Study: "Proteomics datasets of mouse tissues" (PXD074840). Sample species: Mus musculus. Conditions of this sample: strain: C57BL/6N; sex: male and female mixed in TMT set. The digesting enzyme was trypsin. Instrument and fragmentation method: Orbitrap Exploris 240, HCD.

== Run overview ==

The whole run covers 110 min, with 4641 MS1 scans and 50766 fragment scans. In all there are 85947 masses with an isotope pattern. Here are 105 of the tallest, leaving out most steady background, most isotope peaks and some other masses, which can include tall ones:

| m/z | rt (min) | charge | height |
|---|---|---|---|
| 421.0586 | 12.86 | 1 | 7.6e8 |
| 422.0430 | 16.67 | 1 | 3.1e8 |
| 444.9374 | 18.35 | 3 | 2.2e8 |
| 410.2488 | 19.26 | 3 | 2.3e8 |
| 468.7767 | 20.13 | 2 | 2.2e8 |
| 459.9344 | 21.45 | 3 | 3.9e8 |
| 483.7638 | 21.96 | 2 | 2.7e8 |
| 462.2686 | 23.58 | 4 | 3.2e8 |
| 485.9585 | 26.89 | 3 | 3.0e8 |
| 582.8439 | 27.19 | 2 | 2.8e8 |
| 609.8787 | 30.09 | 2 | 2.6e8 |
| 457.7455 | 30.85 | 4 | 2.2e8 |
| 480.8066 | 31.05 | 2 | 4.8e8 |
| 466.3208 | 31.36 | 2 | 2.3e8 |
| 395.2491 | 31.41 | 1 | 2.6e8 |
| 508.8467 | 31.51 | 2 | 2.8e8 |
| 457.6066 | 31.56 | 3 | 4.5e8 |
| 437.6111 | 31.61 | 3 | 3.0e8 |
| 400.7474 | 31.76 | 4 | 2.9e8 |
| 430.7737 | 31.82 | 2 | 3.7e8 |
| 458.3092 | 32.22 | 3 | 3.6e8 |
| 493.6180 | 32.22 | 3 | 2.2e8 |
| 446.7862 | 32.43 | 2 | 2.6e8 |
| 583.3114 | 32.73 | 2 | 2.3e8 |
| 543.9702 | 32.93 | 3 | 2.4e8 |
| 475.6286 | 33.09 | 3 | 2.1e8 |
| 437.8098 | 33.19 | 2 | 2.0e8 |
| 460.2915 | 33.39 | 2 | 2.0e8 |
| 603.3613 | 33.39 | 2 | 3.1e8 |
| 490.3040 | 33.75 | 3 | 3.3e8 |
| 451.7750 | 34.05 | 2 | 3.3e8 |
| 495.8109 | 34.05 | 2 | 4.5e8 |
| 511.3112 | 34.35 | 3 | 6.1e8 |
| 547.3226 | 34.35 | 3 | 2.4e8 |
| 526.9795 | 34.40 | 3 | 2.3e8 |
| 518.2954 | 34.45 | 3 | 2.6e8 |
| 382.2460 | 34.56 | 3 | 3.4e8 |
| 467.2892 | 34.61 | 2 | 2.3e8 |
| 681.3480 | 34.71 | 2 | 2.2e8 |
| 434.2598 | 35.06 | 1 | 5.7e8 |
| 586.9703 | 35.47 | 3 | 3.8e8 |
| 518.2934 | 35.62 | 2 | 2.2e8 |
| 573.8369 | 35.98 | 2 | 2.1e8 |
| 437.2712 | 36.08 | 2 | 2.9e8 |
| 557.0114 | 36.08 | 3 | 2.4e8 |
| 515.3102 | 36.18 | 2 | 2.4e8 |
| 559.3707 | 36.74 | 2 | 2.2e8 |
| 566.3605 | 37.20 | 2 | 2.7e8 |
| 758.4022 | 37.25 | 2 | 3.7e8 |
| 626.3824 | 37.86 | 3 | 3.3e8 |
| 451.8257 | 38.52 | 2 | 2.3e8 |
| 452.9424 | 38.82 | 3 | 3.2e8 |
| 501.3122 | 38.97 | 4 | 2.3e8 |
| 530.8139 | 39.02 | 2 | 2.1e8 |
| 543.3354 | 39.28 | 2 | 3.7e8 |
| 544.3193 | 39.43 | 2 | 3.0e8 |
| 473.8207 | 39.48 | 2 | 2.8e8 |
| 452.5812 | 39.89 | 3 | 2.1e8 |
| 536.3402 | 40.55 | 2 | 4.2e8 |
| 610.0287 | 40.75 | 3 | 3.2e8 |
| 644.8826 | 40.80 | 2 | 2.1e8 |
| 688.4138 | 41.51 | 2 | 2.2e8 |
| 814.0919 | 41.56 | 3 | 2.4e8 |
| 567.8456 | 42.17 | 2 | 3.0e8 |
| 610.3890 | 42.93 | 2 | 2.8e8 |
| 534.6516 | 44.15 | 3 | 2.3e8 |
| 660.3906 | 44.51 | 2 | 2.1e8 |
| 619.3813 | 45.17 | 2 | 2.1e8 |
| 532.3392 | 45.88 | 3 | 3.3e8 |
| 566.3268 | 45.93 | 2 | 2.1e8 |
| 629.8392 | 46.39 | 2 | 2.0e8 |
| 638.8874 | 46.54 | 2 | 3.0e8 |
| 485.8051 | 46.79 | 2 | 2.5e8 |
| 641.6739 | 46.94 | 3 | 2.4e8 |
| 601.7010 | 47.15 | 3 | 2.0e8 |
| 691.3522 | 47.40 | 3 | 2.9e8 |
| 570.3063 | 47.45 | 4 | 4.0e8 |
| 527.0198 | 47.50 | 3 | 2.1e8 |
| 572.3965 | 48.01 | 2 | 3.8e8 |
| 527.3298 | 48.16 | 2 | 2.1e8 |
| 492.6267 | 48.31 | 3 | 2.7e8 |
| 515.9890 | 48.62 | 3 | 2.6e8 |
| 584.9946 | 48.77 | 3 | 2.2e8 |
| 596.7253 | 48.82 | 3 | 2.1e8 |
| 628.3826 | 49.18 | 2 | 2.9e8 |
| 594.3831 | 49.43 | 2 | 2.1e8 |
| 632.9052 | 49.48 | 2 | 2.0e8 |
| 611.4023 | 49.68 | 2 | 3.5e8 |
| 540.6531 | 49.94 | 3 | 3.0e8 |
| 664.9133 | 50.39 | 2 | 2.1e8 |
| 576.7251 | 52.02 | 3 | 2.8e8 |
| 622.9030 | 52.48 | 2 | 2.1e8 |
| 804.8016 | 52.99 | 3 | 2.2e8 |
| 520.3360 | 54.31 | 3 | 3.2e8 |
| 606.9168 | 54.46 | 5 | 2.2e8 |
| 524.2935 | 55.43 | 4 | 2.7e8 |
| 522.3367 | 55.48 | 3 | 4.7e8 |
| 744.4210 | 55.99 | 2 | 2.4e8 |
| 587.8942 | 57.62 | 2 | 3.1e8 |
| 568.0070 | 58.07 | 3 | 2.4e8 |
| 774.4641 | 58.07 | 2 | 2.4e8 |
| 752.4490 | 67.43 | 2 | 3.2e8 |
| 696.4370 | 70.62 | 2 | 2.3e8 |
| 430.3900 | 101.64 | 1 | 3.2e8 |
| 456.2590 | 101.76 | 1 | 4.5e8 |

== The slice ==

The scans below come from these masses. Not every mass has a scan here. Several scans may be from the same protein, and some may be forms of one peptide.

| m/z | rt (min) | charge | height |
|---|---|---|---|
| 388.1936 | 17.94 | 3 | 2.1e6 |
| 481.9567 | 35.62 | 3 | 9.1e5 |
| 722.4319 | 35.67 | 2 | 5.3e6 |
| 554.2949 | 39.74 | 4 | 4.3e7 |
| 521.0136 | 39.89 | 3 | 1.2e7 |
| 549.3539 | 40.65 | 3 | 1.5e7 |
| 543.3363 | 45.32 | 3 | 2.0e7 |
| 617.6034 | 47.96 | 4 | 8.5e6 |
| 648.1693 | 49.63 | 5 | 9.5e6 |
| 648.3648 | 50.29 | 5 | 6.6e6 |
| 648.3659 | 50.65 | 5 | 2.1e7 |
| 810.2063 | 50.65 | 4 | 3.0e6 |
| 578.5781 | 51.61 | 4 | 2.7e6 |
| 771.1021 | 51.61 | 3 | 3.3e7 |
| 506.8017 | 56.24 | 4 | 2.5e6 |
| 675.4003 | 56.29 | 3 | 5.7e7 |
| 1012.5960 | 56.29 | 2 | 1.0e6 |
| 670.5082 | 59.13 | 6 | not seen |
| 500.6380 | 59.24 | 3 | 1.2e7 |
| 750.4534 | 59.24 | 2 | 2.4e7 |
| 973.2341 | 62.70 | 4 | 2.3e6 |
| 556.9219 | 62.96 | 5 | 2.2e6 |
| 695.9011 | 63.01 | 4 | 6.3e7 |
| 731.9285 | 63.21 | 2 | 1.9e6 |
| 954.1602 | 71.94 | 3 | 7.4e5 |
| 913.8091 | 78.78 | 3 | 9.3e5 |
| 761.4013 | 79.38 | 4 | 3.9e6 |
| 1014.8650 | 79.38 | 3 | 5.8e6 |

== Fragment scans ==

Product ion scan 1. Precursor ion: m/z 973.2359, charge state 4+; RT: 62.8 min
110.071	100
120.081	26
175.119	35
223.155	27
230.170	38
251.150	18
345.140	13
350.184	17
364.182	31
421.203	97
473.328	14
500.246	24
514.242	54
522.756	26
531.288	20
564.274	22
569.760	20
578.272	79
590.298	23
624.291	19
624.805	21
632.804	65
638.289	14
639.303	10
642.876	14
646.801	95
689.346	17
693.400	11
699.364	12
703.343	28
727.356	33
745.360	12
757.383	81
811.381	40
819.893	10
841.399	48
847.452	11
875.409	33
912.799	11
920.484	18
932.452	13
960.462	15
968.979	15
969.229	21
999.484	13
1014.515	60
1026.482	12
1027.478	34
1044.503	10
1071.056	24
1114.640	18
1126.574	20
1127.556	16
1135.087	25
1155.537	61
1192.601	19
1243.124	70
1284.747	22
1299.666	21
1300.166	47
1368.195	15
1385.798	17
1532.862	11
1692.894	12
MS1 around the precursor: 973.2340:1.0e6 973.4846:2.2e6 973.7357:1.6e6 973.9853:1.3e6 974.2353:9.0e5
Fragment ions: 110.07 -> imm. H; 120.08 -> imm. F; 175.12 -> y1; 223.16 -> int(HI-CO); 230.17 -> intact tag; 251.15 -> int(HI); 345.14 -> int(TDQ); 364.18 -> b5++; 421.20 -> b6++; 514.24 -> b7++; 531.29 -> y4; 569.76 -> b8-NH3++; 578.27 -> b8++; 590.30 -> b4; 638.29 -> b9-NH3++; 642.88 -> y9++; 646.80 -> b9++; 693.40 -> y10++; 699.36 -> a5; 703.34 -> b10++; 727.36 -> b5; 745.36 -> b11-NH3++; 757.38 -> y6; 811.38 -> b12++; 841.40 -> b6; 875.41 -> b13++; 920.48 -> y13++; 960.46 -> b15++; 968.98 -> precursor-NH3++++; 969.23 -> precursor-NH3++++ iso1; 999.48 -> a7; 1014.52 -> y15++; 1027.48 -> b7; 1071.06 -> y16++; 1114.64 -> y7; 1126.57 -> y17-NH3++; 1135.09 -> y17++; 1155.54 -> b8; 1192.60 -> y18++; 1243.12 -> y19++; 1284.75 -> y9; 1299.67 -> y20++; 1300.17 -> y20++ iso1; 1368.20 -> y21++; 1385.80 -> y10; 1532.86 -> y11; 1692.89 -> y12
Candidates, best first:
1) (tmt)-EGSSHNWQHITDQIGMFC(cam)FTGLK(tmt)PEQVER	0.99
From: Aspartate aminotransferase, mitochondrial (Got2, P05202)

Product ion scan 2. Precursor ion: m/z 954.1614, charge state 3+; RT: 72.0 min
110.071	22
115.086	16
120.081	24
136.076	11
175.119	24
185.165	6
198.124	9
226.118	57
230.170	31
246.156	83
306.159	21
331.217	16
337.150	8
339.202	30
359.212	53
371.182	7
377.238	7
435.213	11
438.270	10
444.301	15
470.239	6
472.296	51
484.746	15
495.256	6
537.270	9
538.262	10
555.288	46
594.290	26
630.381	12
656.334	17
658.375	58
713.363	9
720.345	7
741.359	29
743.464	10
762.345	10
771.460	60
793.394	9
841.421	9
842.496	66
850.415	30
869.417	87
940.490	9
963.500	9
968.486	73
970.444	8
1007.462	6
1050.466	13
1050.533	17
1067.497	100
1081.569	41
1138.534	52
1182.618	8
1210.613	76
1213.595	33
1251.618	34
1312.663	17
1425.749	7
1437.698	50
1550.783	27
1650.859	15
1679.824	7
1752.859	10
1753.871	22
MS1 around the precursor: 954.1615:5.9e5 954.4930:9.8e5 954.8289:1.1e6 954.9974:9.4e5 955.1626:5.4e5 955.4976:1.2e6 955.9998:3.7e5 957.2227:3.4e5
Fragment ions: 110.07 -> imm. H; 120.08 -> imm. F; 136.08 -> imm. Y; 175.12 -> y1; 198.12 -> int(PQ-CO); 226.12 -> int(PQ); 230.17 -> intact tag; 246.16 -> y2; 339.20 -> int(PQL); 377.24 -> b1; 438.27 -> int(PQLV); 537.27 -> b2; 538.26 -> y5-NH3; 555.29 -> y5; 594.29 -> b3; 656.33 -> y6; 713.36 -> a4; 741.36 -> b4; 793.39 -> y7; 841.42 -> a5; 850.42 -> y8; 869.42 -> b5; 940.49 -> a6; 963.50 -> y9; 968.49 -> b6; 1050.53 -> y10; 1081.57 -> b7; 1182.62 -> a8; 1210.61 -> b8; 1213.60 -> y11; 1312.66 -> y12; 1425.75 -> y13; 1650.86 -> y15
Candidates, best first:
1) (tmt)-FC(cam)GFQVLEPQLVYSIGHTPPDAR	0.99
From: NAD(P)H dehydrogenase [quinone] 1 (Nqo1, Q64669)

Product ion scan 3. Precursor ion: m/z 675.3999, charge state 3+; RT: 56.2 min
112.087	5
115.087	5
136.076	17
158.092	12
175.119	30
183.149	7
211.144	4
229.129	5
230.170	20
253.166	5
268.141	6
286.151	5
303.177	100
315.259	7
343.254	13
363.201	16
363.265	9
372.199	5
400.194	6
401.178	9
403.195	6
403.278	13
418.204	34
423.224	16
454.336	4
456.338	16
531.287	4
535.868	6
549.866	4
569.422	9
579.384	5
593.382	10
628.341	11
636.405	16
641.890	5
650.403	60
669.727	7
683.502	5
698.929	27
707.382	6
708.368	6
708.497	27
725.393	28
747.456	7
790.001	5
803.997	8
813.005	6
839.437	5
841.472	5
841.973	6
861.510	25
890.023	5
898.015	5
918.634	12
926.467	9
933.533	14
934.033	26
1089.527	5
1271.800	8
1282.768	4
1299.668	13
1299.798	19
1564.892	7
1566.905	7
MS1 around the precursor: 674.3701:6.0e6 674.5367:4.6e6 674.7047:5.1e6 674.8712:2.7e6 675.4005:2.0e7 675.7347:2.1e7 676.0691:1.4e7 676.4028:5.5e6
Fragment ions: 112.09 -> imm. R-NH3; 136.08 -> imm. Y; 158.09 -> y1-NH3; 175.12 -> y1; 183.15 -> int(PL-CO); 211.14 -> int(PL); 229.13 -> y2-NH3; 230.17 -> intact tag; 286.15 -> y3-NH3; 303.18 -> y3; 315.26 -> a1; 343.25 -> b1; 363.20 -> y7++; 363.27 -> b4++; 400.19 -> y4-H2O; 401.18 -> y4-NH3; 403.28 -> b5-NH3++; 418.20 -> y4; 423.22 -> int(PPLN(deam)); 456.34 -> b2; 531.29 -> y5; 549.87 -> b7++; 569.42 -> b3; 593.38 -> b8++; 628.34 -> y6; 641.89 -> b9-NH3++; 650.40 -> b9++; 669.73 -> precursor-NH3+++; 698.93 -> b10++; 708.37 -> y7-NH3; 708.50 -> b4-NH3; 725.39 -> y7; 747.46 -> b11++; 804.00 -> b12++; 839.44 -> y8; 841.47 -> y15++; 841.97 -> y15++ iso1; 861.51 -> b13++; 890.02 -> b14++; 918.63 -> b6-NH3; 926.47 -> y9; 1089.53 -> y10; 1271.80 -> a9; 1282.77 -> b9-NH3; 1299.67 -> y12; 1299.80 -> b9
Candidates, best first:
1) (tmt)-ILIRPLYSNPPLN(deam)GAR	0.99
From: Aspartate aminotransferase, mitochondrial (Got2, P05202)

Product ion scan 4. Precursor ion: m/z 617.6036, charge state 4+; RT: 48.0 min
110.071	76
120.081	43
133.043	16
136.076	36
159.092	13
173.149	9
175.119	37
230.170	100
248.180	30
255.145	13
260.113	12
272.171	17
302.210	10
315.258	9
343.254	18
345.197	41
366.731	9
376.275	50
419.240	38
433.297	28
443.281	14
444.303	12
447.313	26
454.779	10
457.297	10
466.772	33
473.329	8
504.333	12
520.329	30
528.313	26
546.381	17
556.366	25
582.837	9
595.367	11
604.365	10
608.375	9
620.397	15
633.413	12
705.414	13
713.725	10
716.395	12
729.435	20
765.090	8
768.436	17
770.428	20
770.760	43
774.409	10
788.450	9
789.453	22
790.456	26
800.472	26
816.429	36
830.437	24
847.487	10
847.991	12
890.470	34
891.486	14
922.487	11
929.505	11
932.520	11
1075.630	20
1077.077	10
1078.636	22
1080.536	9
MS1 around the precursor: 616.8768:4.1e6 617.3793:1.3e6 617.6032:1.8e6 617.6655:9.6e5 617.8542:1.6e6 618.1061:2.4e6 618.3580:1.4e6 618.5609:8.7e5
Fragment ions: 120.08 -> imm. F; 133.04 -> imm. C(cam); 175.12 -> y1; 230.17 -> intact tag; 302.21 -> y3++; 366.73 -> y4++; 457.30 -> b3; 466.77 -> y6++; 604.37 -> b4; 705.41 -> b5; 713.73 -> y15+++; 768.44 -> b10++; 774.41 -> y9-NH3++
Candidates, best first:
1) (tmt)-VGAFTVVC(cam)K(tmt)DAEEAK(tmt)R	0.99
From: Aspartate aminotransferase, mitochondrial (Got2, P05202)

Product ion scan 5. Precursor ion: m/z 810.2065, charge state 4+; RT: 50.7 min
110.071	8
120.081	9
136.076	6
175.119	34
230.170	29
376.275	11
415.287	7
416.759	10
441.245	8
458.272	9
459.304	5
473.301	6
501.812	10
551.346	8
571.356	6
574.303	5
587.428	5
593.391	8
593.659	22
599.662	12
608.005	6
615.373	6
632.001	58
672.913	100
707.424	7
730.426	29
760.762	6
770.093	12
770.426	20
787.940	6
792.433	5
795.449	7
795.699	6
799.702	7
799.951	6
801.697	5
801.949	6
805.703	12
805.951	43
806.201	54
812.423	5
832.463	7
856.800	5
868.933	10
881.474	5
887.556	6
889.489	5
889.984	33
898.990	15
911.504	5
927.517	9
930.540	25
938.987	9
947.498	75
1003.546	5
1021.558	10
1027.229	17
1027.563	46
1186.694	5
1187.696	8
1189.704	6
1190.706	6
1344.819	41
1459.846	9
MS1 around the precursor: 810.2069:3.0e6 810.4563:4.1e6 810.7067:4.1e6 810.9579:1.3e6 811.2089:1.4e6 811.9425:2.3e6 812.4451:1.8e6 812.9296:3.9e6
Fragment ions: 136.08 -> imm. Y; 175.12 -> y1; 230.17 -> intact tag; 415.29 -> int(GK(tmt)); 416.76 -> b3++; 441.25 -> y4-NH3; 458.27 -> y4; 473.30 -> b4++; 501.81 -> b5++; 551.35 -> b6++; 571.36 -> y5; 587.43 -> b1; 593.66 -> b12+++; 615.37 -> b8++; 632.00 -> b13+++; 672.91 -> y10++; 730.43 -> y11++; 770.09 -> b15+++; 770.43 -> b15+++ iso1; 787.94 -> y12++; 805.70 -> precursor-H2O++++; 805.95 -> precursor-NH3++++; 806.20 -> precursor-NH3++++ iso1; 832.46 -> b11++; 856.80 -> b17+++; 881.47 -> b12-NH3++; 889.98 -> b12++; 927.52 -> b19+++; 930.54 -> y8; 938.99 -> b13-NH3++; 947.50 -> b13++; 1344.82 -> y10; 1459.85 -> y11
Candidates, best first:
1) (tmt)-K(tmt)MNLGVGAYRDDN(deam)GK(tmt)PYVLPSVR	0.99
From: Aspartate aminotransferase, mitochondrial (Got2, P05202)

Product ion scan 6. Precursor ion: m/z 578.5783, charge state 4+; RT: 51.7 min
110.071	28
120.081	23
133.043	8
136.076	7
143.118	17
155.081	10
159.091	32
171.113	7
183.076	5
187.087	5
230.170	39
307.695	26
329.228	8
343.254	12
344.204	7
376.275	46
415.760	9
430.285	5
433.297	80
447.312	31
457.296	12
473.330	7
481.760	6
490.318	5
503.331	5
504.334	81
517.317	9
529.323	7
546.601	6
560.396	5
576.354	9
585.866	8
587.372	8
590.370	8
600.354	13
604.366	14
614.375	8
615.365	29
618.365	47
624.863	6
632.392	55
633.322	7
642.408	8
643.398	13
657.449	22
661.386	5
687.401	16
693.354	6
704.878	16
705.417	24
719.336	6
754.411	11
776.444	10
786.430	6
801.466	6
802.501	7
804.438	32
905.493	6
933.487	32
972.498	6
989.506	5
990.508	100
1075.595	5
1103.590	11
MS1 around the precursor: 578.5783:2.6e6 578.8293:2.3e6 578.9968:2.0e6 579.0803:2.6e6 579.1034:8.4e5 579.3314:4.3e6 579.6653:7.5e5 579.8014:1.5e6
Relative to scan 4, this peptide measures about 156.10 Da lighter. Recurring here: scan 4's b3, b4 and b5.
Fragment ions: 120.08 -> imm. F; 133.04 -> imm. C(cam); 230.17 -> intact tag; 376.28 -> y1; 430.29 -> y2-NH3; 447.31 -> y2; 457.30 -> b3; 576.35 -> y3; 604.37 -> b4; 624.86 -> y7++; 633.32 -> int(C(cam)K(tmt)D); 687.40 -> b5-H2O; 704.88 -> y8++; 705.42 -> b5; 754.41 -> y9++
Candidates, best first:
1) (tmt)-VGAFTVVC(cam)K(tmt)DAEEAK(tmt)	0.99
From: Aspartate aminotransferase, mitochondrial (Got2, P05202)
Probable second peptide in the scan: (tmt)-LSSTWEGIQAGK(tmt)/3 at m/z 579.00, with 433.30 -> y2; 504.33 -> y3; 517.32 -> b3; 618.37 -> b4; 632.39 -> y4; 802.50 -> y6; 933.49 -> b6; 990.51 -> b7; 1103.59 -> b8

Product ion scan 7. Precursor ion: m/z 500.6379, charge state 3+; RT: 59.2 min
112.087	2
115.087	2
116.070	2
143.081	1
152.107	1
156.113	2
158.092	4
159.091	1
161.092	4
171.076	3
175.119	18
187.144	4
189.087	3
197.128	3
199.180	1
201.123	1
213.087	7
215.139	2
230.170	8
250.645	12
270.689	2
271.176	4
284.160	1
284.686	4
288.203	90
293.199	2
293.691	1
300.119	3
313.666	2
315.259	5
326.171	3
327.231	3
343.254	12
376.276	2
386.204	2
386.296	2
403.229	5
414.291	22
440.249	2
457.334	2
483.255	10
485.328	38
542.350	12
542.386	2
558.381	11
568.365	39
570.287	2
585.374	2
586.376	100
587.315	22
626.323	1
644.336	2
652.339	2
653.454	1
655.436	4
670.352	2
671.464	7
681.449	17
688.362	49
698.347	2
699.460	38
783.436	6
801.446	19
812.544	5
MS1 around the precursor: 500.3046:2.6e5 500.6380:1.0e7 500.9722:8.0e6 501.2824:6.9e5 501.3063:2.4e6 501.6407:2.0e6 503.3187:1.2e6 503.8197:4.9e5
Fragment ions: 112.09 -> imm. R-NH3; 115.09 -> int(AA-CO); 143.08 -> int(AA); 158.09 -> y1-NH3; 161.09 -> int(TS-CO); 171.08 -> int(TS-H2O); 175.12 -> y1; 187.14 -> int(TI-CO); 189.09 -> int(TS); 197.13 -> int(TI-H2O); 213.09 -> int(PD); 215.14 -> int(TI); 230.17 -> intact tag; 250.65 -> y4++; 271.18 -> y2-NH3; 288.20 -> y2; 300.12 -> int(SPD); 315.26 -> a1; 326.17 -> int(PDL); 343.25 -> b1; 386.20 -> y3-NH3; 386.30 -> a2; 403.23 -> y3; 414.29 -> b2; 457.33 -> a3; 483.26 -> y4-NH3; 485.33 -> b3; 558.38 -> a4; 568.37 -> b4-H2O; 570.29 -> y5-NH3; 586.38 -> b4; 587.32 -> y5; 670.35 -> y6-H2O; 671.46 -> a5; 681.45 -> b5-H2O; 688.36 -> y6; 699.46 -> b5; 783.44 -> y7-H2O; 801.45 -> y7; 812.54 -> b6
Candidates, best first:
1) (tmt)-IAATILTSPDLR	0.99
From: Aspartate aminotransferase, mitochondrial (Got2, P05202)

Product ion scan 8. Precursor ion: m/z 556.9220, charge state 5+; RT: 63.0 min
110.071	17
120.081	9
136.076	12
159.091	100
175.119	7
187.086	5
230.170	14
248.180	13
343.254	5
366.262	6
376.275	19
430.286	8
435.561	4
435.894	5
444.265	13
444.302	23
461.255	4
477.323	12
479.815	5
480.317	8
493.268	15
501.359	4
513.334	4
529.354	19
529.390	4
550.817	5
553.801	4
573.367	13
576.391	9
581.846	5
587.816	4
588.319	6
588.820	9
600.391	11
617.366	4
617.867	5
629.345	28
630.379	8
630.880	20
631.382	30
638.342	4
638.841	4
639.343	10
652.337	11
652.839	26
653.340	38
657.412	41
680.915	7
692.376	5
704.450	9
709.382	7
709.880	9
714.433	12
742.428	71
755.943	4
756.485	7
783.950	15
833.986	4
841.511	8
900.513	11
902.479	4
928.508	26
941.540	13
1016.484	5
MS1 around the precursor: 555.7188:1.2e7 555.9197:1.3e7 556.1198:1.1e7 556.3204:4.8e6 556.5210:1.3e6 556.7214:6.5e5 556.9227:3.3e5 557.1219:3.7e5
Fragment ions: 110.07 -> imm. H; 136.08 -> imm. Y; 230.17 -> intact tag; 343.25 -> b1; 376.28 -> y1; 430.29 -> b2; 477.32 -> y2; 501.36 -> a3; 529.35 -> b3; 576.39 -> y3; 581.85 -> y8++; 600.39 -> b4; 617.37 -> y9++; 617.87 -> y9++ iso1; 657.41 -> b5; 704.45 -> y4; 756.49 -> b6; 783.95 -> y12++; 841.51 -> y5
Candidates, best first:
1) (tmt)-ISVAGVTSGNVGYLAHAIHQVTK(tmt)	0.99
From: Aspartate aminotransferase, mitochondrial (Got2, P05202)

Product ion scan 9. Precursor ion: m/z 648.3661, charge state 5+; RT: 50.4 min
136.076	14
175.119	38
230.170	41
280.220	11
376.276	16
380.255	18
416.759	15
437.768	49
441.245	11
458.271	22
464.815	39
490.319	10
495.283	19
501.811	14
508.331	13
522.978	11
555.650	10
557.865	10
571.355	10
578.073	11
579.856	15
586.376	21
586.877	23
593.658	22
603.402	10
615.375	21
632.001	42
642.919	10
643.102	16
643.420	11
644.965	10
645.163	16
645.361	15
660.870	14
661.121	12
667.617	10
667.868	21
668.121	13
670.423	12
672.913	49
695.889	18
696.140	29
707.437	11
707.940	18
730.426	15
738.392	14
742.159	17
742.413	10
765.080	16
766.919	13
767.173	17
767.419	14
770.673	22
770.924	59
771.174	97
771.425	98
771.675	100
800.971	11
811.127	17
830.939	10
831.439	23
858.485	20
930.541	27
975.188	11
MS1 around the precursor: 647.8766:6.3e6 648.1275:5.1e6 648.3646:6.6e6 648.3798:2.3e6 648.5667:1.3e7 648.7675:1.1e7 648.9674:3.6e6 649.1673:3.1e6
Same neutral mass as scan 5, at another charge and at about the same time. The peaks in common include that scan's b12+++, b13+++, y1, y4, y5, y8, y10++ and y11++.
Fragment ions: 136.08 -> imm. Y; 175.12 -> y1; 230.17 -> intact tag; 416.76 -> b3++; 441.25 -> y4-NH3; 458.27 -> y4; 501.81 -> b5++; 571.36 -> y5; 579.86 -> b7++; 593.66 -> b12+++; 615.38 -> b8++; 632.00 -> b13+++; 644.97 -> precursor-NH3^5; 645.16 -> precursor-NH3^5 iso1; 645.36 -> precursor-NH3^5 iso2; 670.42 -> y6; 672.91 -> y10++; 730.43 -> y11++; 765.08 -> y19+++; 930.54 -> y8
Candidates, best first:
1) (tmt)-K(tmt)MNLGVGAYRDDN(deam)GK(tmt)PYVLPSVR	0.95
From: Aspartate aminotransferase, mitochondrial (Got2, P05202)

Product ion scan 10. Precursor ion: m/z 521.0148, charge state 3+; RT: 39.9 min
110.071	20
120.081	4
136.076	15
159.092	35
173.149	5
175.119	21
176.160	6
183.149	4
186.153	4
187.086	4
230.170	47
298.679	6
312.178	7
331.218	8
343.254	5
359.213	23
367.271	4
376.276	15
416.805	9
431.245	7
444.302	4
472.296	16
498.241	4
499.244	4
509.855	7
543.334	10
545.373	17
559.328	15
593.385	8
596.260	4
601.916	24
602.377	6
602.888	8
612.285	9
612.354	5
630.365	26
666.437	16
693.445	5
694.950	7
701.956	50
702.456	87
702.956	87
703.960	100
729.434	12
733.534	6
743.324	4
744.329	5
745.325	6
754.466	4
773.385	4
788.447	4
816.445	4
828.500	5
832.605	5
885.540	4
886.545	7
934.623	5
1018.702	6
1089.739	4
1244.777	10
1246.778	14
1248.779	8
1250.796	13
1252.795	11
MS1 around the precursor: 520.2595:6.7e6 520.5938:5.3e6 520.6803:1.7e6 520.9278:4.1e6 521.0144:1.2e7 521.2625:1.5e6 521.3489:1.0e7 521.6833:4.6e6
Fragment ions: 230.17 -> intact tag; 331.22 -> a1; 359.21 -> b1; 367.27 -> y2++; 376.28 -> y1; 416.81 -> y3++; 444.30 -> a2; 472.30 -> b2; 509.86 -> y5++; 543.33 -> b3; 545.37 -> y6++; 593.39 -> b7++; 601.92 -> y7++; 612.35 -> b4-H2O; 630.37 -> b4; 729.43 -> b5; 733.53 -> y2; 828.50 -> b6; 832.61 -> y3; 1018.70 -> y5; 1089.74 -> y6
Candidates, best first:
1) (tmt)-EIASVVK(tmt)K(tmt)	0.99
From: Aspartate aminotransferase, mitochondrial (Got2, P05202)
Probable second peptide in the scan: (tmt)-IESAWMNGEHR/3 at m/z 520.26, with 175.12 -> y1; 312.18 -> y2; 498.24 -> y4; 559.33 -> b3; 612.29 -> y5; 743.32 -> y6; 816.45 -> b5

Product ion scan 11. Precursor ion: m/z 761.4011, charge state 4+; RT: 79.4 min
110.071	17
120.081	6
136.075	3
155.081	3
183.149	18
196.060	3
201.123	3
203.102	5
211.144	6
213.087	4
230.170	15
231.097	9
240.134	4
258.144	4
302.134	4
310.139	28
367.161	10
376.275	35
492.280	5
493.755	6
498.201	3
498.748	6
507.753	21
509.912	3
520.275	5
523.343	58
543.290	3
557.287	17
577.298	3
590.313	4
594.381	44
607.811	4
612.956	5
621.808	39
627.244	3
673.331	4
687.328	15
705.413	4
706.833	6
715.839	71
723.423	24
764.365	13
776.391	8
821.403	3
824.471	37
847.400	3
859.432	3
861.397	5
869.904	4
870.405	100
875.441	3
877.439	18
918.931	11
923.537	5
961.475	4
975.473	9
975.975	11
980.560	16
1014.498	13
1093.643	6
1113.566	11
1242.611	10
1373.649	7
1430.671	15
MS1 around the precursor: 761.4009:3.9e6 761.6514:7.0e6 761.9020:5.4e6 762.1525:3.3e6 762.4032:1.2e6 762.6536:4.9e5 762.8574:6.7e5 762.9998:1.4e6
Fragment ions: 110.07 -> imm. H; 120.08 -> imm. F; 155.08 -> int(GP); 183.15 -> int(PI-CO); 201.12 -> int(VT); 203.10 -> int(TE-CO); 211.14 -> int(PI); 213.09 -> int(PD); 230.17 -> intact tag; 231.10 -> int(TE); 240.13 -> int(GVT-H2O); 258.14 -> int(GVT); 302.13 -> int(TEA); 310.14 -> int(PPD); 367.16 -> int(GPPD); 376.28 -> y1; 498.75 -> b6-H2O++; 507.75 -> b6++; 520.28 -> int(PPDPI); 523.34 -> y2; 557.29 -> b7++; 590.31 -> b3; 594.38 -> y3; 621.81 -> b8++; 687.33 -> b9++; 705.41 -> y4-H2O; 706.83 -> b10-H2O++; 715.84 -> b10++; 723.42 -> y4; 764.37 -> b11++; 776.39 -> b4; 824.47 -> y5; 859.43 -> b5-H2O; 861.40 -> b13-H2O++; 870.41 -> b13++; 877.44 -> b5; 918.93 -> b14++; 923.54 -> y6; 975.47 -> b15++; 975.98 -> b15++ iso1; 980.56 -> y7; 1014.50 -> b6; 1093.64 -> y8; 1113.57 -> b7; 1242.61 -> b8; 1373.65 -> b9; 1430.67 -> b10
Candidates, best first:
1) (tmt)-SSWWTHVEMGPPDPILGVTEAFK(tmt)	0.99
From: Aspartate aminotransferase, mitochondrial (Got2, P05202)

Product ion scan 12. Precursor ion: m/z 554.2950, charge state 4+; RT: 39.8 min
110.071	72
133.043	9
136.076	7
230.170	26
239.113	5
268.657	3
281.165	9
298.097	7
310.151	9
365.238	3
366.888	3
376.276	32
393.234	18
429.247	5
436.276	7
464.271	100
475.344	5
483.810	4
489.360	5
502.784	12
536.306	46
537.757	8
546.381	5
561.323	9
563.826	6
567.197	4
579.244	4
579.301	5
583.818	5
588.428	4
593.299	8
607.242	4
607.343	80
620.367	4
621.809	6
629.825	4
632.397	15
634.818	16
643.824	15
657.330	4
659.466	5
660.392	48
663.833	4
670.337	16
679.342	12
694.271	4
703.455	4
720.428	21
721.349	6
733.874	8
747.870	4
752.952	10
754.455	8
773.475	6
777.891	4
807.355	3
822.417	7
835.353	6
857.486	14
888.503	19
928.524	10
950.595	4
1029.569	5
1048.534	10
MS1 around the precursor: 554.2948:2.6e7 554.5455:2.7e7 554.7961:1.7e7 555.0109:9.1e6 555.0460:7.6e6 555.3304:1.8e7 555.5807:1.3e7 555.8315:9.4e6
Fragment ions: 110.07 -> imm. H; 230.17 -> intact tag; 376.28 -> y1; 561.32 -> b3; 660.39 -> y3; 721.35 -> b12++; 773.48 -> y4; 777.89 -> b13++
Candidates, best first:
1) (tmt)-LM(ox)ANGVM(ox)GDGHPLFHK(tmt)	0.45
2) (tmt)-SGAIDM(ox)SK(tmt)RDFVEER	0.10
More than one sequence is compatible with the scan.
From: Chromodomain-helicase-DNA-binding protein 8 (Chd8, Q09XV5), if the peptide is right

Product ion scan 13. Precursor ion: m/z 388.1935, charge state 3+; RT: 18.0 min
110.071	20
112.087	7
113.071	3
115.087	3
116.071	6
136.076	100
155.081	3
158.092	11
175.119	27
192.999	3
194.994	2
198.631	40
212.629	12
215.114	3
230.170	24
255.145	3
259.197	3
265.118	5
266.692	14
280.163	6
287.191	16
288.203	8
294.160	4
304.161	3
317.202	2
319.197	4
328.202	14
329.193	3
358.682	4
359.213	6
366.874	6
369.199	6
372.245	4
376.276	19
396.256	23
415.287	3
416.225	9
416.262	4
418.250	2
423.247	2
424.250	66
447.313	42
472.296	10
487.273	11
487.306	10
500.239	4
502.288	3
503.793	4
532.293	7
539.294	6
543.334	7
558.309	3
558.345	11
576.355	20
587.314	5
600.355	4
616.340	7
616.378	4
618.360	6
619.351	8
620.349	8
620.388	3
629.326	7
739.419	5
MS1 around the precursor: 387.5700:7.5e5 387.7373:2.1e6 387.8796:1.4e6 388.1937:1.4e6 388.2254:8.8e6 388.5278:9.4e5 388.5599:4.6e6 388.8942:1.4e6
Fragment ions: 110.07 -> imm. H; 112.09 -> imm. R-NH3; 158.09 -> y1-NH3; 175.12 -> y1; 230.17 -> intact tag; 317.20 -> b1; 369.20 -> y3; 418.25 -> b2; 500.24 -> y4; 532.29 -> b3
Candidates, best first:
1) (tmt)-STNMMGHR	0.90
From: Translocation protein SEC62 (Sec62, Q8BU14)

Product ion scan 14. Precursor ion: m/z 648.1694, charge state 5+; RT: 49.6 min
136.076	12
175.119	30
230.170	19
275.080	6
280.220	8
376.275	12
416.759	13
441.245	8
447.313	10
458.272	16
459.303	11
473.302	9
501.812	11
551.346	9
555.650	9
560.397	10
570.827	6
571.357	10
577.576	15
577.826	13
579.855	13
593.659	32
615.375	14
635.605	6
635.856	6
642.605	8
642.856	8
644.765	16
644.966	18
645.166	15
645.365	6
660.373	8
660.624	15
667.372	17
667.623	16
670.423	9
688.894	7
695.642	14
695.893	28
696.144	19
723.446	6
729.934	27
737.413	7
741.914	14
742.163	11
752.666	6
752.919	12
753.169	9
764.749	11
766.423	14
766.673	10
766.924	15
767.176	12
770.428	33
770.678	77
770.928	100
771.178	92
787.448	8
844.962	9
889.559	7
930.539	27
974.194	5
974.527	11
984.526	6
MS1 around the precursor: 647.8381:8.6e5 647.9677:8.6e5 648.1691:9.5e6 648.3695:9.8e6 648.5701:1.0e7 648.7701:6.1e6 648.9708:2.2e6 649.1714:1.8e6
Relative to scan 9, the neutral mass is about 0.98 Da lighter. The peaks in common include that scan's b7++, b8++, b12+++, y1, y4, y5, y6 and y8. Moved by the same mass, divided by the ion's charge: that scan's y11++ to 729.93, y19+++ to 764.75.
Fragment ions: 136.08 -> imm. Y; 175.12 -> y1; 230.17 -> intact tag; 416.76 -> b3++; 441.25 -> y4-NH3; 458.27 -> y4; 473.30 -> b4++; 501.81 -> b5++; 551.35 -> b6++; 571.36 -> y5; 579.86 -> b7++; 593.66 -> b12+++; 615.38 -> b8++; 644.77 -> precursor-NH3^5; 644.97 -> precursor-NH3^5 iso1; 645.17 -> precursor-NH3^5 iso2; 645.37 -> precursor-NH3^5 iso3; 670.42 -> y6; 729.93 -> y11++; 764.75 -> y19+++; 787.45 -> y12++; 844.96 -> y13++; 930.54 -> y8
Candidates, best first:
1) (tmt)-K(tmt)MNLGVGAYRDDNGK(tmt)PYVLPSVR	0.99
From: Aspartate aminotransferase, mitochondrial (Got2, P05202)

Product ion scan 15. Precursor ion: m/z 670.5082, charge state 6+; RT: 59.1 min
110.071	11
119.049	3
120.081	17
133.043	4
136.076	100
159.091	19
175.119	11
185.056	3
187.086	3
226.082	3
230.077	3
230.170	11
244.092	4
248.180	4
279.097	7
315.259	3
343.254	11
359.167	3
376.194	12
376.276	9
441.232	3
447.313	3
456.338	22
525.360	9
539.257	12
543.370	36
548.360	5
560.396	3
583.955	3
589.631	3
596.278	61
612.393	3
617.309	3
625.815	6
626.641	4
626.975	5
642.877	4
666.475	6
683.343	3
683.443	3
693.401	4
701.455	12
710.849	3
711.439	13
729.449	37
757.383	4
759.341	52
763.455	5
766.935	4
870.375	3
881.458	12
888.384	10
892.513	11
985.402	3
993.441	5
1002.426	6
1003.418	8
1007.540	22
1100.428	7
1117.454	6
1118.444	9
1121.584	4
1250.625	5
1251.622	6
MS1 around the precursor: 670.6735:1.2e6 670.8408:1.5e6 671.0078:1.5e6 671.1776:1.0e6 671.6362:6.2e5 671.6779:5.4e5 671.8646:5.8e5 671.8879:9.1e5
Relative to scan 1, this peptide measures about 128.09 Da heavier. Recurring here: scan 1's y1, y6, y9++ and y10++. Shifted by that mass, divided by the ion's charge: that scan's b9++ to 710.85 (b10++ here).
Fragment ions: 110.07 -> imm. H; 120.08 -> imm. F; 133.04 -> imm. C(cam); 159.09 -> imm. W; 175.12 -> y1; 230.17 -> intact tag; 583.96 -> b13+++; 626.64 -> b14+++; 626.98 -> b14+++ iso1; 642.88 -> y9++; 683.34 -> b16+++; 693.40 -> y10++; 710.85 -> b10++; 757.38 -> y6; 766.94 -> y11++
Candidates, best first:
1) K(tmt)EGSSHNWQHITDQIGMFC(cam)FTGLK(tmt)PEQVER	0.50
2) (tmt)-KEGSSHNWQHITDQIGMFC(cam)FTGLK(tmt)PEQVER	0.25
The fragments leave the site open.
From: Aspartate aminotransferase, mitochondrial (Got2, P05202), if the peptide is right

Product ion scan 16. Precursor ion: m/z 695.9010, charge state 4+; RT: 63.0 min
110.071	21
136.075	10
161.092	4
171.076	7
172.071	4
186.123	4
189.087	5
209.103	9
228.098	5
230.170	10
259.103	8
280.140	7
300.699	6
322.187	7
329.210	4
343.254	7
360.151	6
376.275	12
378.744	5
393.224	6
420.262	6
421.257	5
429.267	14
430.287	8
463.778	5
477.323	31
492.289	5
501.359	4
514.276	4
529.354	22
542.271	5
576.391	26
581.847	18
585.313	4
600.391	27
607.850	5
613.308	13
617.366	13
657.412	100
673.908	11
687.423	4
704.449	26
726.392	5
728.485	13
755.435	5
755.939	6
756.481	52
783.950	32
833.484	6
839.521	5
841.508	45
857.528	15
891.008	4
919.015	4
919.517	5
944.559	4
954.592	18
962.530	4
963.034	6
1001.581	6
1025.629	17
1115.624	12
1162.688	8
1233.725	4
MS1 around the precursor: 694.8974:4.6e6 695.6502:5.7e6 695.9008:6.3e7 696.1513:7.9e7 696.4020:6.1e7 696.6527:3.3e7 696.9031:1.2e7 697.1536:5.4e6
Same neutral mass as scan 8, in a different charge state and at about the same time. The peaks in common include scan 8's y1, y2, y3, y4, y5, y8++, y9++ and y12++.
Fragment ions: 110.07 -> imm. H; 136.08 -> imm. Y; 161.09 -> int(TS-CO); 171.08 -> int(TS-H2O); 172.07 -> int(GN); 189.09 -> int(TS); 209.10 -> int(AH); 230.17 -> intact tag; 259.10 -> int(SGN); 280.14 -> int(AHA); 322.19 -> int(LAH); 343.25 -> b1; 360.15 -> int(TSGN); 376.28 -> y1; 393.22 -> int(LAHA); 421.26 -> y5++; 430.29 -> b2; 477.32 -> y2; 501.36 -> a3; 529.35 -> b3; 576.39 -> y3; 581.85 -> y8++; 600.39 -> b4; 617.37 -> y9++; 657.41 -> b5; 673.91 -> y10++; 687.42 -> y4-NH3; 704.45 -> y4; 728.49 -> a6; 755.44 -> y11++; 755.94 -> y11++ iso1; 756.48 -> b6; 783.95 -> y12++; 833.48 -> y13++; 839.52 -> b7-H2O; 841.51 -> y5; 857.53 -> b7; 919.02 -> y15++; 919.52 -> y15++ iso1; 944.56 -> b8; 954.59 -> y6; 962.53 -> y16++; 963.03 -> y16++ iso1; 1001.58 -> b9; 1025.63 -> y7; 1115.62 -> b10; 1162.69 -> y8; 1233.73 -> y9
Candidates, best first:
1) (tmt)-ISVAGVTSGNVGYLAHAIHQVTK(tmt)	0.99
From: Aspartate aminotransferase, mitochondrial (Got2, P05202)

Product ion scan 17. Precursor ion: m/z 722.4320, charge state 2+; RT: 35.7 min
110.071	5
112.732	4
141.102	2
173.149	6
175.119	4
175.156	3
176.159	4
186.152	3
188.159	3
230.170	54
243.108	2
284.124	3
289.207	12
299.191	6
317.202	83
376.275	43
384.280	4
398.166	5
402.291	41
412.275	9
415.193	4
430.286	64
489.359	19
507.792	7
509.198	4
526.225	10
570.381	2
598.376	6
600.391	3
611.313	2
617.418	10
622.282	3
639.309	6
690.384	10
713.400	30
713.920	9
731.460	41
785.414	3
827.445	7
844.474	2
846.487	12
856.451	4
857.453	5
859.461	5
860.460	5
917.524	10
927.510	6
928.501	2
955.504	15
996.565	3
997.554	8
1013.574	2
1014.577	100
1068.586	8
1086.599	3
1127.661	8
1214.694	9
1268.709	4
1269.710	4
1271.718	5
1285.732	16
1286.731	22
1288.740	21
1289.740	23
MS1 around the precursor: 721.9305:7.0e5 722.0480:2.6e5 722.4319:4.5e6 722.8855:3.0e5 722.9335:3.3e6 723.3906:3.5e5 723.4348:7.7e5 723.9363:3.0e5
Fragment ions: 230.17 -> intact tag; 243.11 -> int(NQ); 284.12 -> int(PAD); 289.21 -> a1; 317.20 -> b1; 376.28 -> y1; 398.17 -> int(PADN); 402.29 -> a2; 412.28 -> b2-H2O; 430.29 -> b2; 489.36 -> y2; 507.79 -> y7++; 526.23 -> int(PADNQ); 570.38 -> a4; 598.38 -> b4; 600.39 -> y3-NH3; 617.42 -> y3; 639.31 -> int(PADNQI); 713.40 -> b5; 713.92 -> precursor-NH3++; 731.46 -> y4; 827.45 -> b6; 846.49 -> y5; 917.52 -> y6; 927.51 -> a7; 955.50 -> b7; 996.57 -> y7-H2O; 997.55 -> y7-NH3; 1014.58 -> y7; 1068.59 -> b8; 1127.66 -> y8
Candidates, best first:
1) (tmt)-SIPADNQIK(tmt)	0.99
From: NAD(P)H dehydrogenase [quinone] 1 (Nqo1, Q64669)

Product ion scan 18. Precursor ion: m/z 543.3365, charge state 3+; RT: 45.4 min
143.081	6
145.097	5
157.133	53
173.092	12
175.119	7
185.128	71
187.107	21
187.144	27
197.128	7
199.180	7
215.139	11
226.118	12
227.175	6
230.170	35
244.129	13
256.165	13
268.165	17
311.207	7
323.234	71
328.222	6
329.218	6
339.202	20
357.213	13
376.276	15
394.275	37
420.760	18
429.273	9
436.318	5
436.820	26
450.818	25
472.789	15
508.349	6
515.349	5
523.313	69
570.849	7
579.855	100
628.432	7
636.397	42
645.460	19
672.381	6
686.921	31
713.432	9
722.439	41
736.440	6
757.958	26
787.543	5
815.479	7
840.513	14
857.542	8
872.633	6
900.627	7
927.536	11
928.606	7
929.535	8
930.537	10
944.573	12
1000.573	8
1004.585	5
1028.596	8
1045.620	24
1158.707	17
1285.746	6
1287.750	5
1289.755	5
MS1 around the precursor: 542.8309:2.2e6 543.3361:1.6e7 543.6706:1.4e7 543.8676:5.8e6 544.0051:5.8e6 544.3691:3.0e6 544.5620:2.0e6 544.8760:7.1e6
Fragment ions: 143.08 -> int(AA); 145.10 -> int(AT-CO); 157.13 -> a2; 173.09 -> int(AT); 185.13 -> b2; 187.14 -> int(TI-CO); 197.13 -> int(TI-H2O); 199.18 -> int(IL-CO); 215.14 -> int(TI); 226.12 -> int(AAT-H2O); 227.18 -> int(IL); 230.17 -> intact tag; 244.13 -> int(AAT); 256.17 -> b3; 323.23 -> y3++; 328.22 -> int(TIL); 329.22 -> a4; 339.20 -> b4-H2O; 357.21 -> b4; 376.28 -> y1; 420.76 -> y5-NH3++; 429.27 -> y5++; 472.79 -> y6++; 515.35 -> y2-NH3; 523.31 -> y7++; 570.85 -> y8-H2O++; 579.86 -> y8++; 628.43 -> y3-NH3; 636.40 -> y9++; 645.46 -> y3; 686.92 -> y10++; 713.43 -> y11-H2O++; 722.44 -> y11++; 757.96 -> y12++; 840.51 -> y5-NH3; 857.54 -> y5; 944.57 -> y6; 1028.60 -> y7-NH3; 1045.62 -> y7; 1158.71 -> y8
Candidates, best first:
1) IAATILTSPDLRK(tmt)	0.99
From: Aspartate aminotransferase, mitochondrial (Got2, P05202)

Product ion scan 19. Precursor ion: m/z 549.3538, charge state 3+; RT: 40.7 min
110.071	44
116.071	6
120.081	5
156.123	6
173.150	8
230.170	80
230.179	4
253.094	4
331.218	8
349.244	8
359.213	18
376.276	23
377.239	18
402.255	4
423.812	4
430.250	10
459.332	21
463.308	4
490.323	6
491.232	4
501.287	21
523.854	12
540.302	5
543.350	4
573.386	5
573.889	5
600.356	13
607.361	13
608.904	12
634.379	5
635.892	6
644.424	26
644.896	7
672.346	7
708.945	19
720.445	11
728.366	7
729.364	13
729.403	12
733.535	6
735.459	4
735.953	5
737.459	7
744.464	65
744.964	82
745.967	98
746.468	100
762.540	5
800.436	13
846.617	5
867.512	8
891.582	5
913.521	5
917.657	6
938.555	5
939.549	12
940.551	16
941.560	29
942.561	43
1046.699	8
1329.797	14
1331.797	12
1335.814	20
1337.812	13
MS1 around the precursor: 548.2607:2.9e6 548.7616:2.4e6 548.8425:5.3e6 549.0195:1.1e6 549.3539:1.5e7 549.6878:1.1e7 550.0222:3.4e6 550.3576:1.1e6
Fragment ions: 230.17 -> intact tag; 331.22 -> a1; 359.21 -> b1; 376.28 -> y1; 402.26 -> a2; 423.81 -> y3++; 430.25 -> b2; 459.33 -> y4++; 501.29 -> b3; 523.85 -> y5++; 543.35 -> precursor-H2O+++; 573.39 -> y6++; 573.89 -> y6++ iso1; 600.36 -> b4; 608.90 -> y7++; 635.89 -> b8++; 644.42 -> y8++; 729.40 -> b5; 733.54 -> y2; 800.44 -> b6; 846.62 -> y3; 913.52 -> b7; 917.66 -> y4; 1046.70 -> y5
Candidates, best first:
1) (tmt)-EAAVEALK(tmt)K(tmt)	0.99
From: NAD(P)H dehydrogenase [quinone] 1 (Nqo1, Q64669)

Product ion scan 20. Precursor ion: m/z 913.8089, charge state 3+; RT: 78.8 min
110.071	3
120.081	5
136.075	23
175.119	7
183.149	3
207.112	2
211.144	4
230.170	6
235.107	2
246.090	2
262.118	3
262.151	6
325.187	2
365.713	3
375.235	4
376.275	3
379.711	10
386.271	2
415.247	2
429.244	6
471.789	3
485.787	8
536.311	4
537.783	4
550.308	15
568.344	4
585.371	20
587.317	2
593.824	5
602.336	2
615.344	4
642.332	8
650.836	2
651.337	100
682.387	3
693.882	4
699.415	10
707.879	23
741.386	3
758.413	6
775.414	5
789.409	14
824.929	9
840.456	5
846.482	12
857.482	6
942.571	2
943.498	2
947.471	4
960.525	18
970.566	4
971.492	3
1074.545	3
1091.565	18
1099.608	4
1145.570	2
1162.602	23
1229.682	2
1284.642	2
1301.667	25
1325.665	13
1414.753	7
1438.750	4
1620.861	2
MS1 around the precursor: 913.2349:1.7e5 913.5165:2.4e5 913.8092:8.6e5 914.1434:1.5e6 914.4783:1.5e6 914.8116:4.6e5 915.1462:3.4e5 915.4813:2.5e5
Fragment ions: 120.08 -> imm. F; 136.08 -> imm. Y; 175.12 -> y1; 183.15 -> int(PI-CO); 207.11 -> int(YA-CO); 211.14 -> int(PI); 230.17 -> intact tag; 235.11 -> int(YA); 246.09 -> int(MN); 262.12 -> int(NF); 262.15 -> y2; 325.19 -> int(NPI); 375.24 -> y3; 379.71 -> b4++; 386.27 -> b1; 429.24 -> b5++; 485.79 -> b6++; 550.31 -> b7++; 568.34 -> y5-NH3; 585.37 -> y5; 593.82 -> b8++; 642.33 -> b9-H2O++; 651.34 -> b9++; 682.39 -> y6-NH3; 699.42 -> y6; 707.88 -> b10++; 741.39 -> b4-NH3; 758.41 -> b4; 789.41 -> b11++; 824.93 -> b12++; 840.46 -> b5-NH3; 846.48 -> y7; 857.48 -> b5; 942.57 -> a6; 943.50 -> y8-NH3; 947.47 -> b14++; 960.53 -> y8; 970.57 -> b6; 1074.55 -> y9-NH3; 1091.57 -> y9; 1099.61 -> b7; 1145.57 -> y10-NH3; 1162.60 -> y10; 1284.64 -> b9-NH3; 1301.67 -> b9; 1325.67 -> y11; 1414.75 -> b10; 1438.75 -> y12
Candidates, best first:
1) (tmt)-RGWEVLESDLYAMNFNPIISR	0.99
From: NAD(P)H dehydrogenase [quinone] 1 (Nqo1, Q64669)

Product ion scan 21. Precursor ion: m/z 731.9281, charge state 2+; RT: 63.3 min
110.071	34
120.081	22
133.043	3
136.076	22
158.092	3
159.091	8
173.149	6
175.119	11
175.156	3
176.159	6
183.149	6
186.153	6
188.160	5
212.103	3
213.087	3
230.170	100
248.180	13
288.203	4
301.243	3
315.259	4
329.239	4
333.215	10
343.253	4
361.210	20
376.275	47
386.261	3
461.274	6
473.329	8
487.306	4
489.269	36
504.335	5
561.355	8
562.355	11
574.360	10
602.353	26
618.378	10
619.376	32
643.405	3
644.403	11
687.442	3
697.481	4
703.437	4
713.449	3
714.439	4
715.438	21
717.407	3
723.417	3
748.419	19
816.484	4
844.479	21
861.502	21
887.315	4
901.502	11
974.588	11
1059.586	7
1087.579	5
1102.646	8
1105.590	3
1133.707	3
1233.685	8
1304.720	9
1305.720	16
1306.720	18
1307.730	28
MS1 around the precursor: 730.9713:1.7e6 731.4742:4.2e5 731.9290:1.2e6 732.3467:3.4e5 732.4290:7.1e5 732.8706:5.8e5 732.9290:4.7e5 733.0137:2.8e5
Fragment ions: 159.09 -> imm. W; 230.17 -> intact tag; 333.22 -> a1; 361.21 -> b1; 376.28 -> y1; 461.27 -> a2; 489.27 -> b2; 562.36 -> y2; 574.36 -> a3; 602.35 -> b3; 619.38 -> y3; 687.44 -> a4; 715.44 -> b4; 723.42 -> precursor-NH3++; 748.42 -> y4; 816.48 -> a5; 844.48 -> b5; 861.50 -> y5; 901.50 -> b6; 974.59 -> y6; 1059.59 -> a7; 1087.58 -> b7; 1102.65 -> y7
Candidates, best first:
1) (tmt)-MQILEGWK(tmt)	0.99
From: NAD(P)H dehydrogenase [quinone] 1 (Nqo1, Q64669)

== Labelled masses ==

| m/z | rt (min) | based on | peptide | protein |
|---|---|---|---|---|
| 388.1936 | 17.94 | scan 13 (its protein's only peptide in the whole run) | (tmt)-STNMMGHR | Sec62 (rests on one peptide) |
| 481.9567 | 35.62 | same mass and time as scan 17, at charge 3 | (tmt)-SIPADNQIK(tmt) | Nqo1 |
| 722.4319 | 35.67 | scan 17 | (tmt)-SIPADNQIK(tmt) | Nqo1 |
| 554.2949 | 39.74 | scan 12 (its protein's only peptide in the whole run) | (tmt)-LM(ox)ANGVM(ox)GDGHPLFHK(tmt) (only a guess) | Chd8, if the peptide is right (rests on one peptide) |
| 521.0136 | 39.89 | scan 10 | (tmt)-EIASVVK(tmt)K(tmt) | Got2 |
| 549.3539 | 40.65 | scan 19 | (tmt)-EAAVEALK(tmt)K(tmt) | Nqo1 |
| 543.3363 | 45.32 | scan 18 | IAATILTSPDLRK(tmt) | Got2 |
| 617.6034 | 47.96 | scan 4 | (tmt)-VGAFTVVC(cam)K(tmt)DAEEAK(tmt)R | Got2 |
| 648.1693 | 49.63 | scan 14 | (tmt)-K(tmt)MNLGVGAYRDDNGK(tmt)PYVLPSVR | Got2 |
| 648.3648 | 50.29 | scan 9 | (tmt)-K(tmt)MNLGVGAYRDDN(deam)GK(tmt)PYVLPSVR | Got2 |
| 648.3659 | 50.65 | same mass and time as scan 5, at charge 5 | (tmt)-K(tmt)MNLGVGAYRDDN(deam)GK(tmt)PYVLPSVR | Got2 |
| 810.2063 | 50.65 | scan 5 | (tmt)-K(tmt)MNLGVGAYRDDN(deam)GK(tmt)PYVLPSVR | Got2 |
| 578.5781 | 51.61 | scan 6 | (tmt)-VGAFTVVC(cam)K(tmt)DAEEAK(tmt) | Got2 |
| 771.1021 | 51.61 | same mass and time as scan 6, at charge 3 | (tmt)-VGAFTVVC(cam)K(tmt)DAEEAK(tmt) | Got2 |
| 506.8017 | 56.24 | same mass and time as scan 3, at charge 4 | (tmt)-ILIRPLYSNPPLN(deam)GAR | Got2 |
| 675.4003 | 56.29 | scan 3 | (tmt)-ILIRPLYSNPPLN(deam)GAR | Got2 |
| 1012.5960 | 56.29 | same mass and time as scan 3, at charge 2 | (tmt)-ILIRPLYSNPPLN(deam)GAR | Got2 |
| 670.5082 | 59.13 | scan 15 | K(tmt)EGSSHNWQHITDQIGMFC(cam)FTGLK(tmt)PEQVER (uncertain) | Got2, if the peptide is right |
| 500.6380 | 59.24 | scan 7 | (tmt)-IAATILTSPDLR | Got2 |
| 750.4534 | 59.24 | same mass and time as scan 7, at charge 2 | (tmt)-IAATILTSPDLR | Got2 |
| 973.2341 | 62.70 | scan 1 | (tmt)-EGSSHNWQHITDQIGMFC(cam)FTGLK(tmt)PEQVER | Got2 |
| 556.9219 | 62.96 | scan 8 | (tmt)-ISVAGVTSGNVGYLAHAIHQVTK(tmt) | Got2 |
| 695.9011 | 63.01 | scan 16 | (tmt)-ISVAGVTSGNVGYLAHAIHQVTK(tmt) | Got2 |
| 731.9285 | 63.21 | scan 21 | (tmt)-MQILEGWK(tmt) | Nqo1 |
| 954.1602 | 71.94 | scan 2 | (tmt)-FC(cam)GFQVLEPQLVYSIGHTPPDAR | Nqo1 |
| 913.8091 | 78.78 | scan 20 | (tmt)-RGWEVLESDLYAMNFNPIISR | Nqo1 |
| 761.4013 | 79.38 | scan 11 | (tmt)-SSWWTHVEMGPPDPILGVTEAFK(tmt) | Got2 |
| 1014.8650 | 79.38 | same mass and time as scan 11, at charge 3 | (tmt)-SSWWTHVEMGPPDPILGVTEAFK(tmt) | Got2 |

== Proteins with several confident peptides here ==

- Scans 1, 3, 4, 5, 6, 7, 8, 9, 10, 11, 14, 16 and 18: 10 peptides of Aspartate aminotransferase, mitochondrial (Got2, P05202). These scans cover residues 30-52, 59-81, 228-235, 288-303, 310-338, 365-393 and 408-430 of its 430 residues. Scan 15 may belong here too.
- Scans 2, 17, 19, 20 and 21: 5 peptides of NAD(P)H dehydrogenase [quinone] 1 (Nqo1, Q64669). These scans cover residues 24-53, 179-209 and 263-271 of its 274 residues.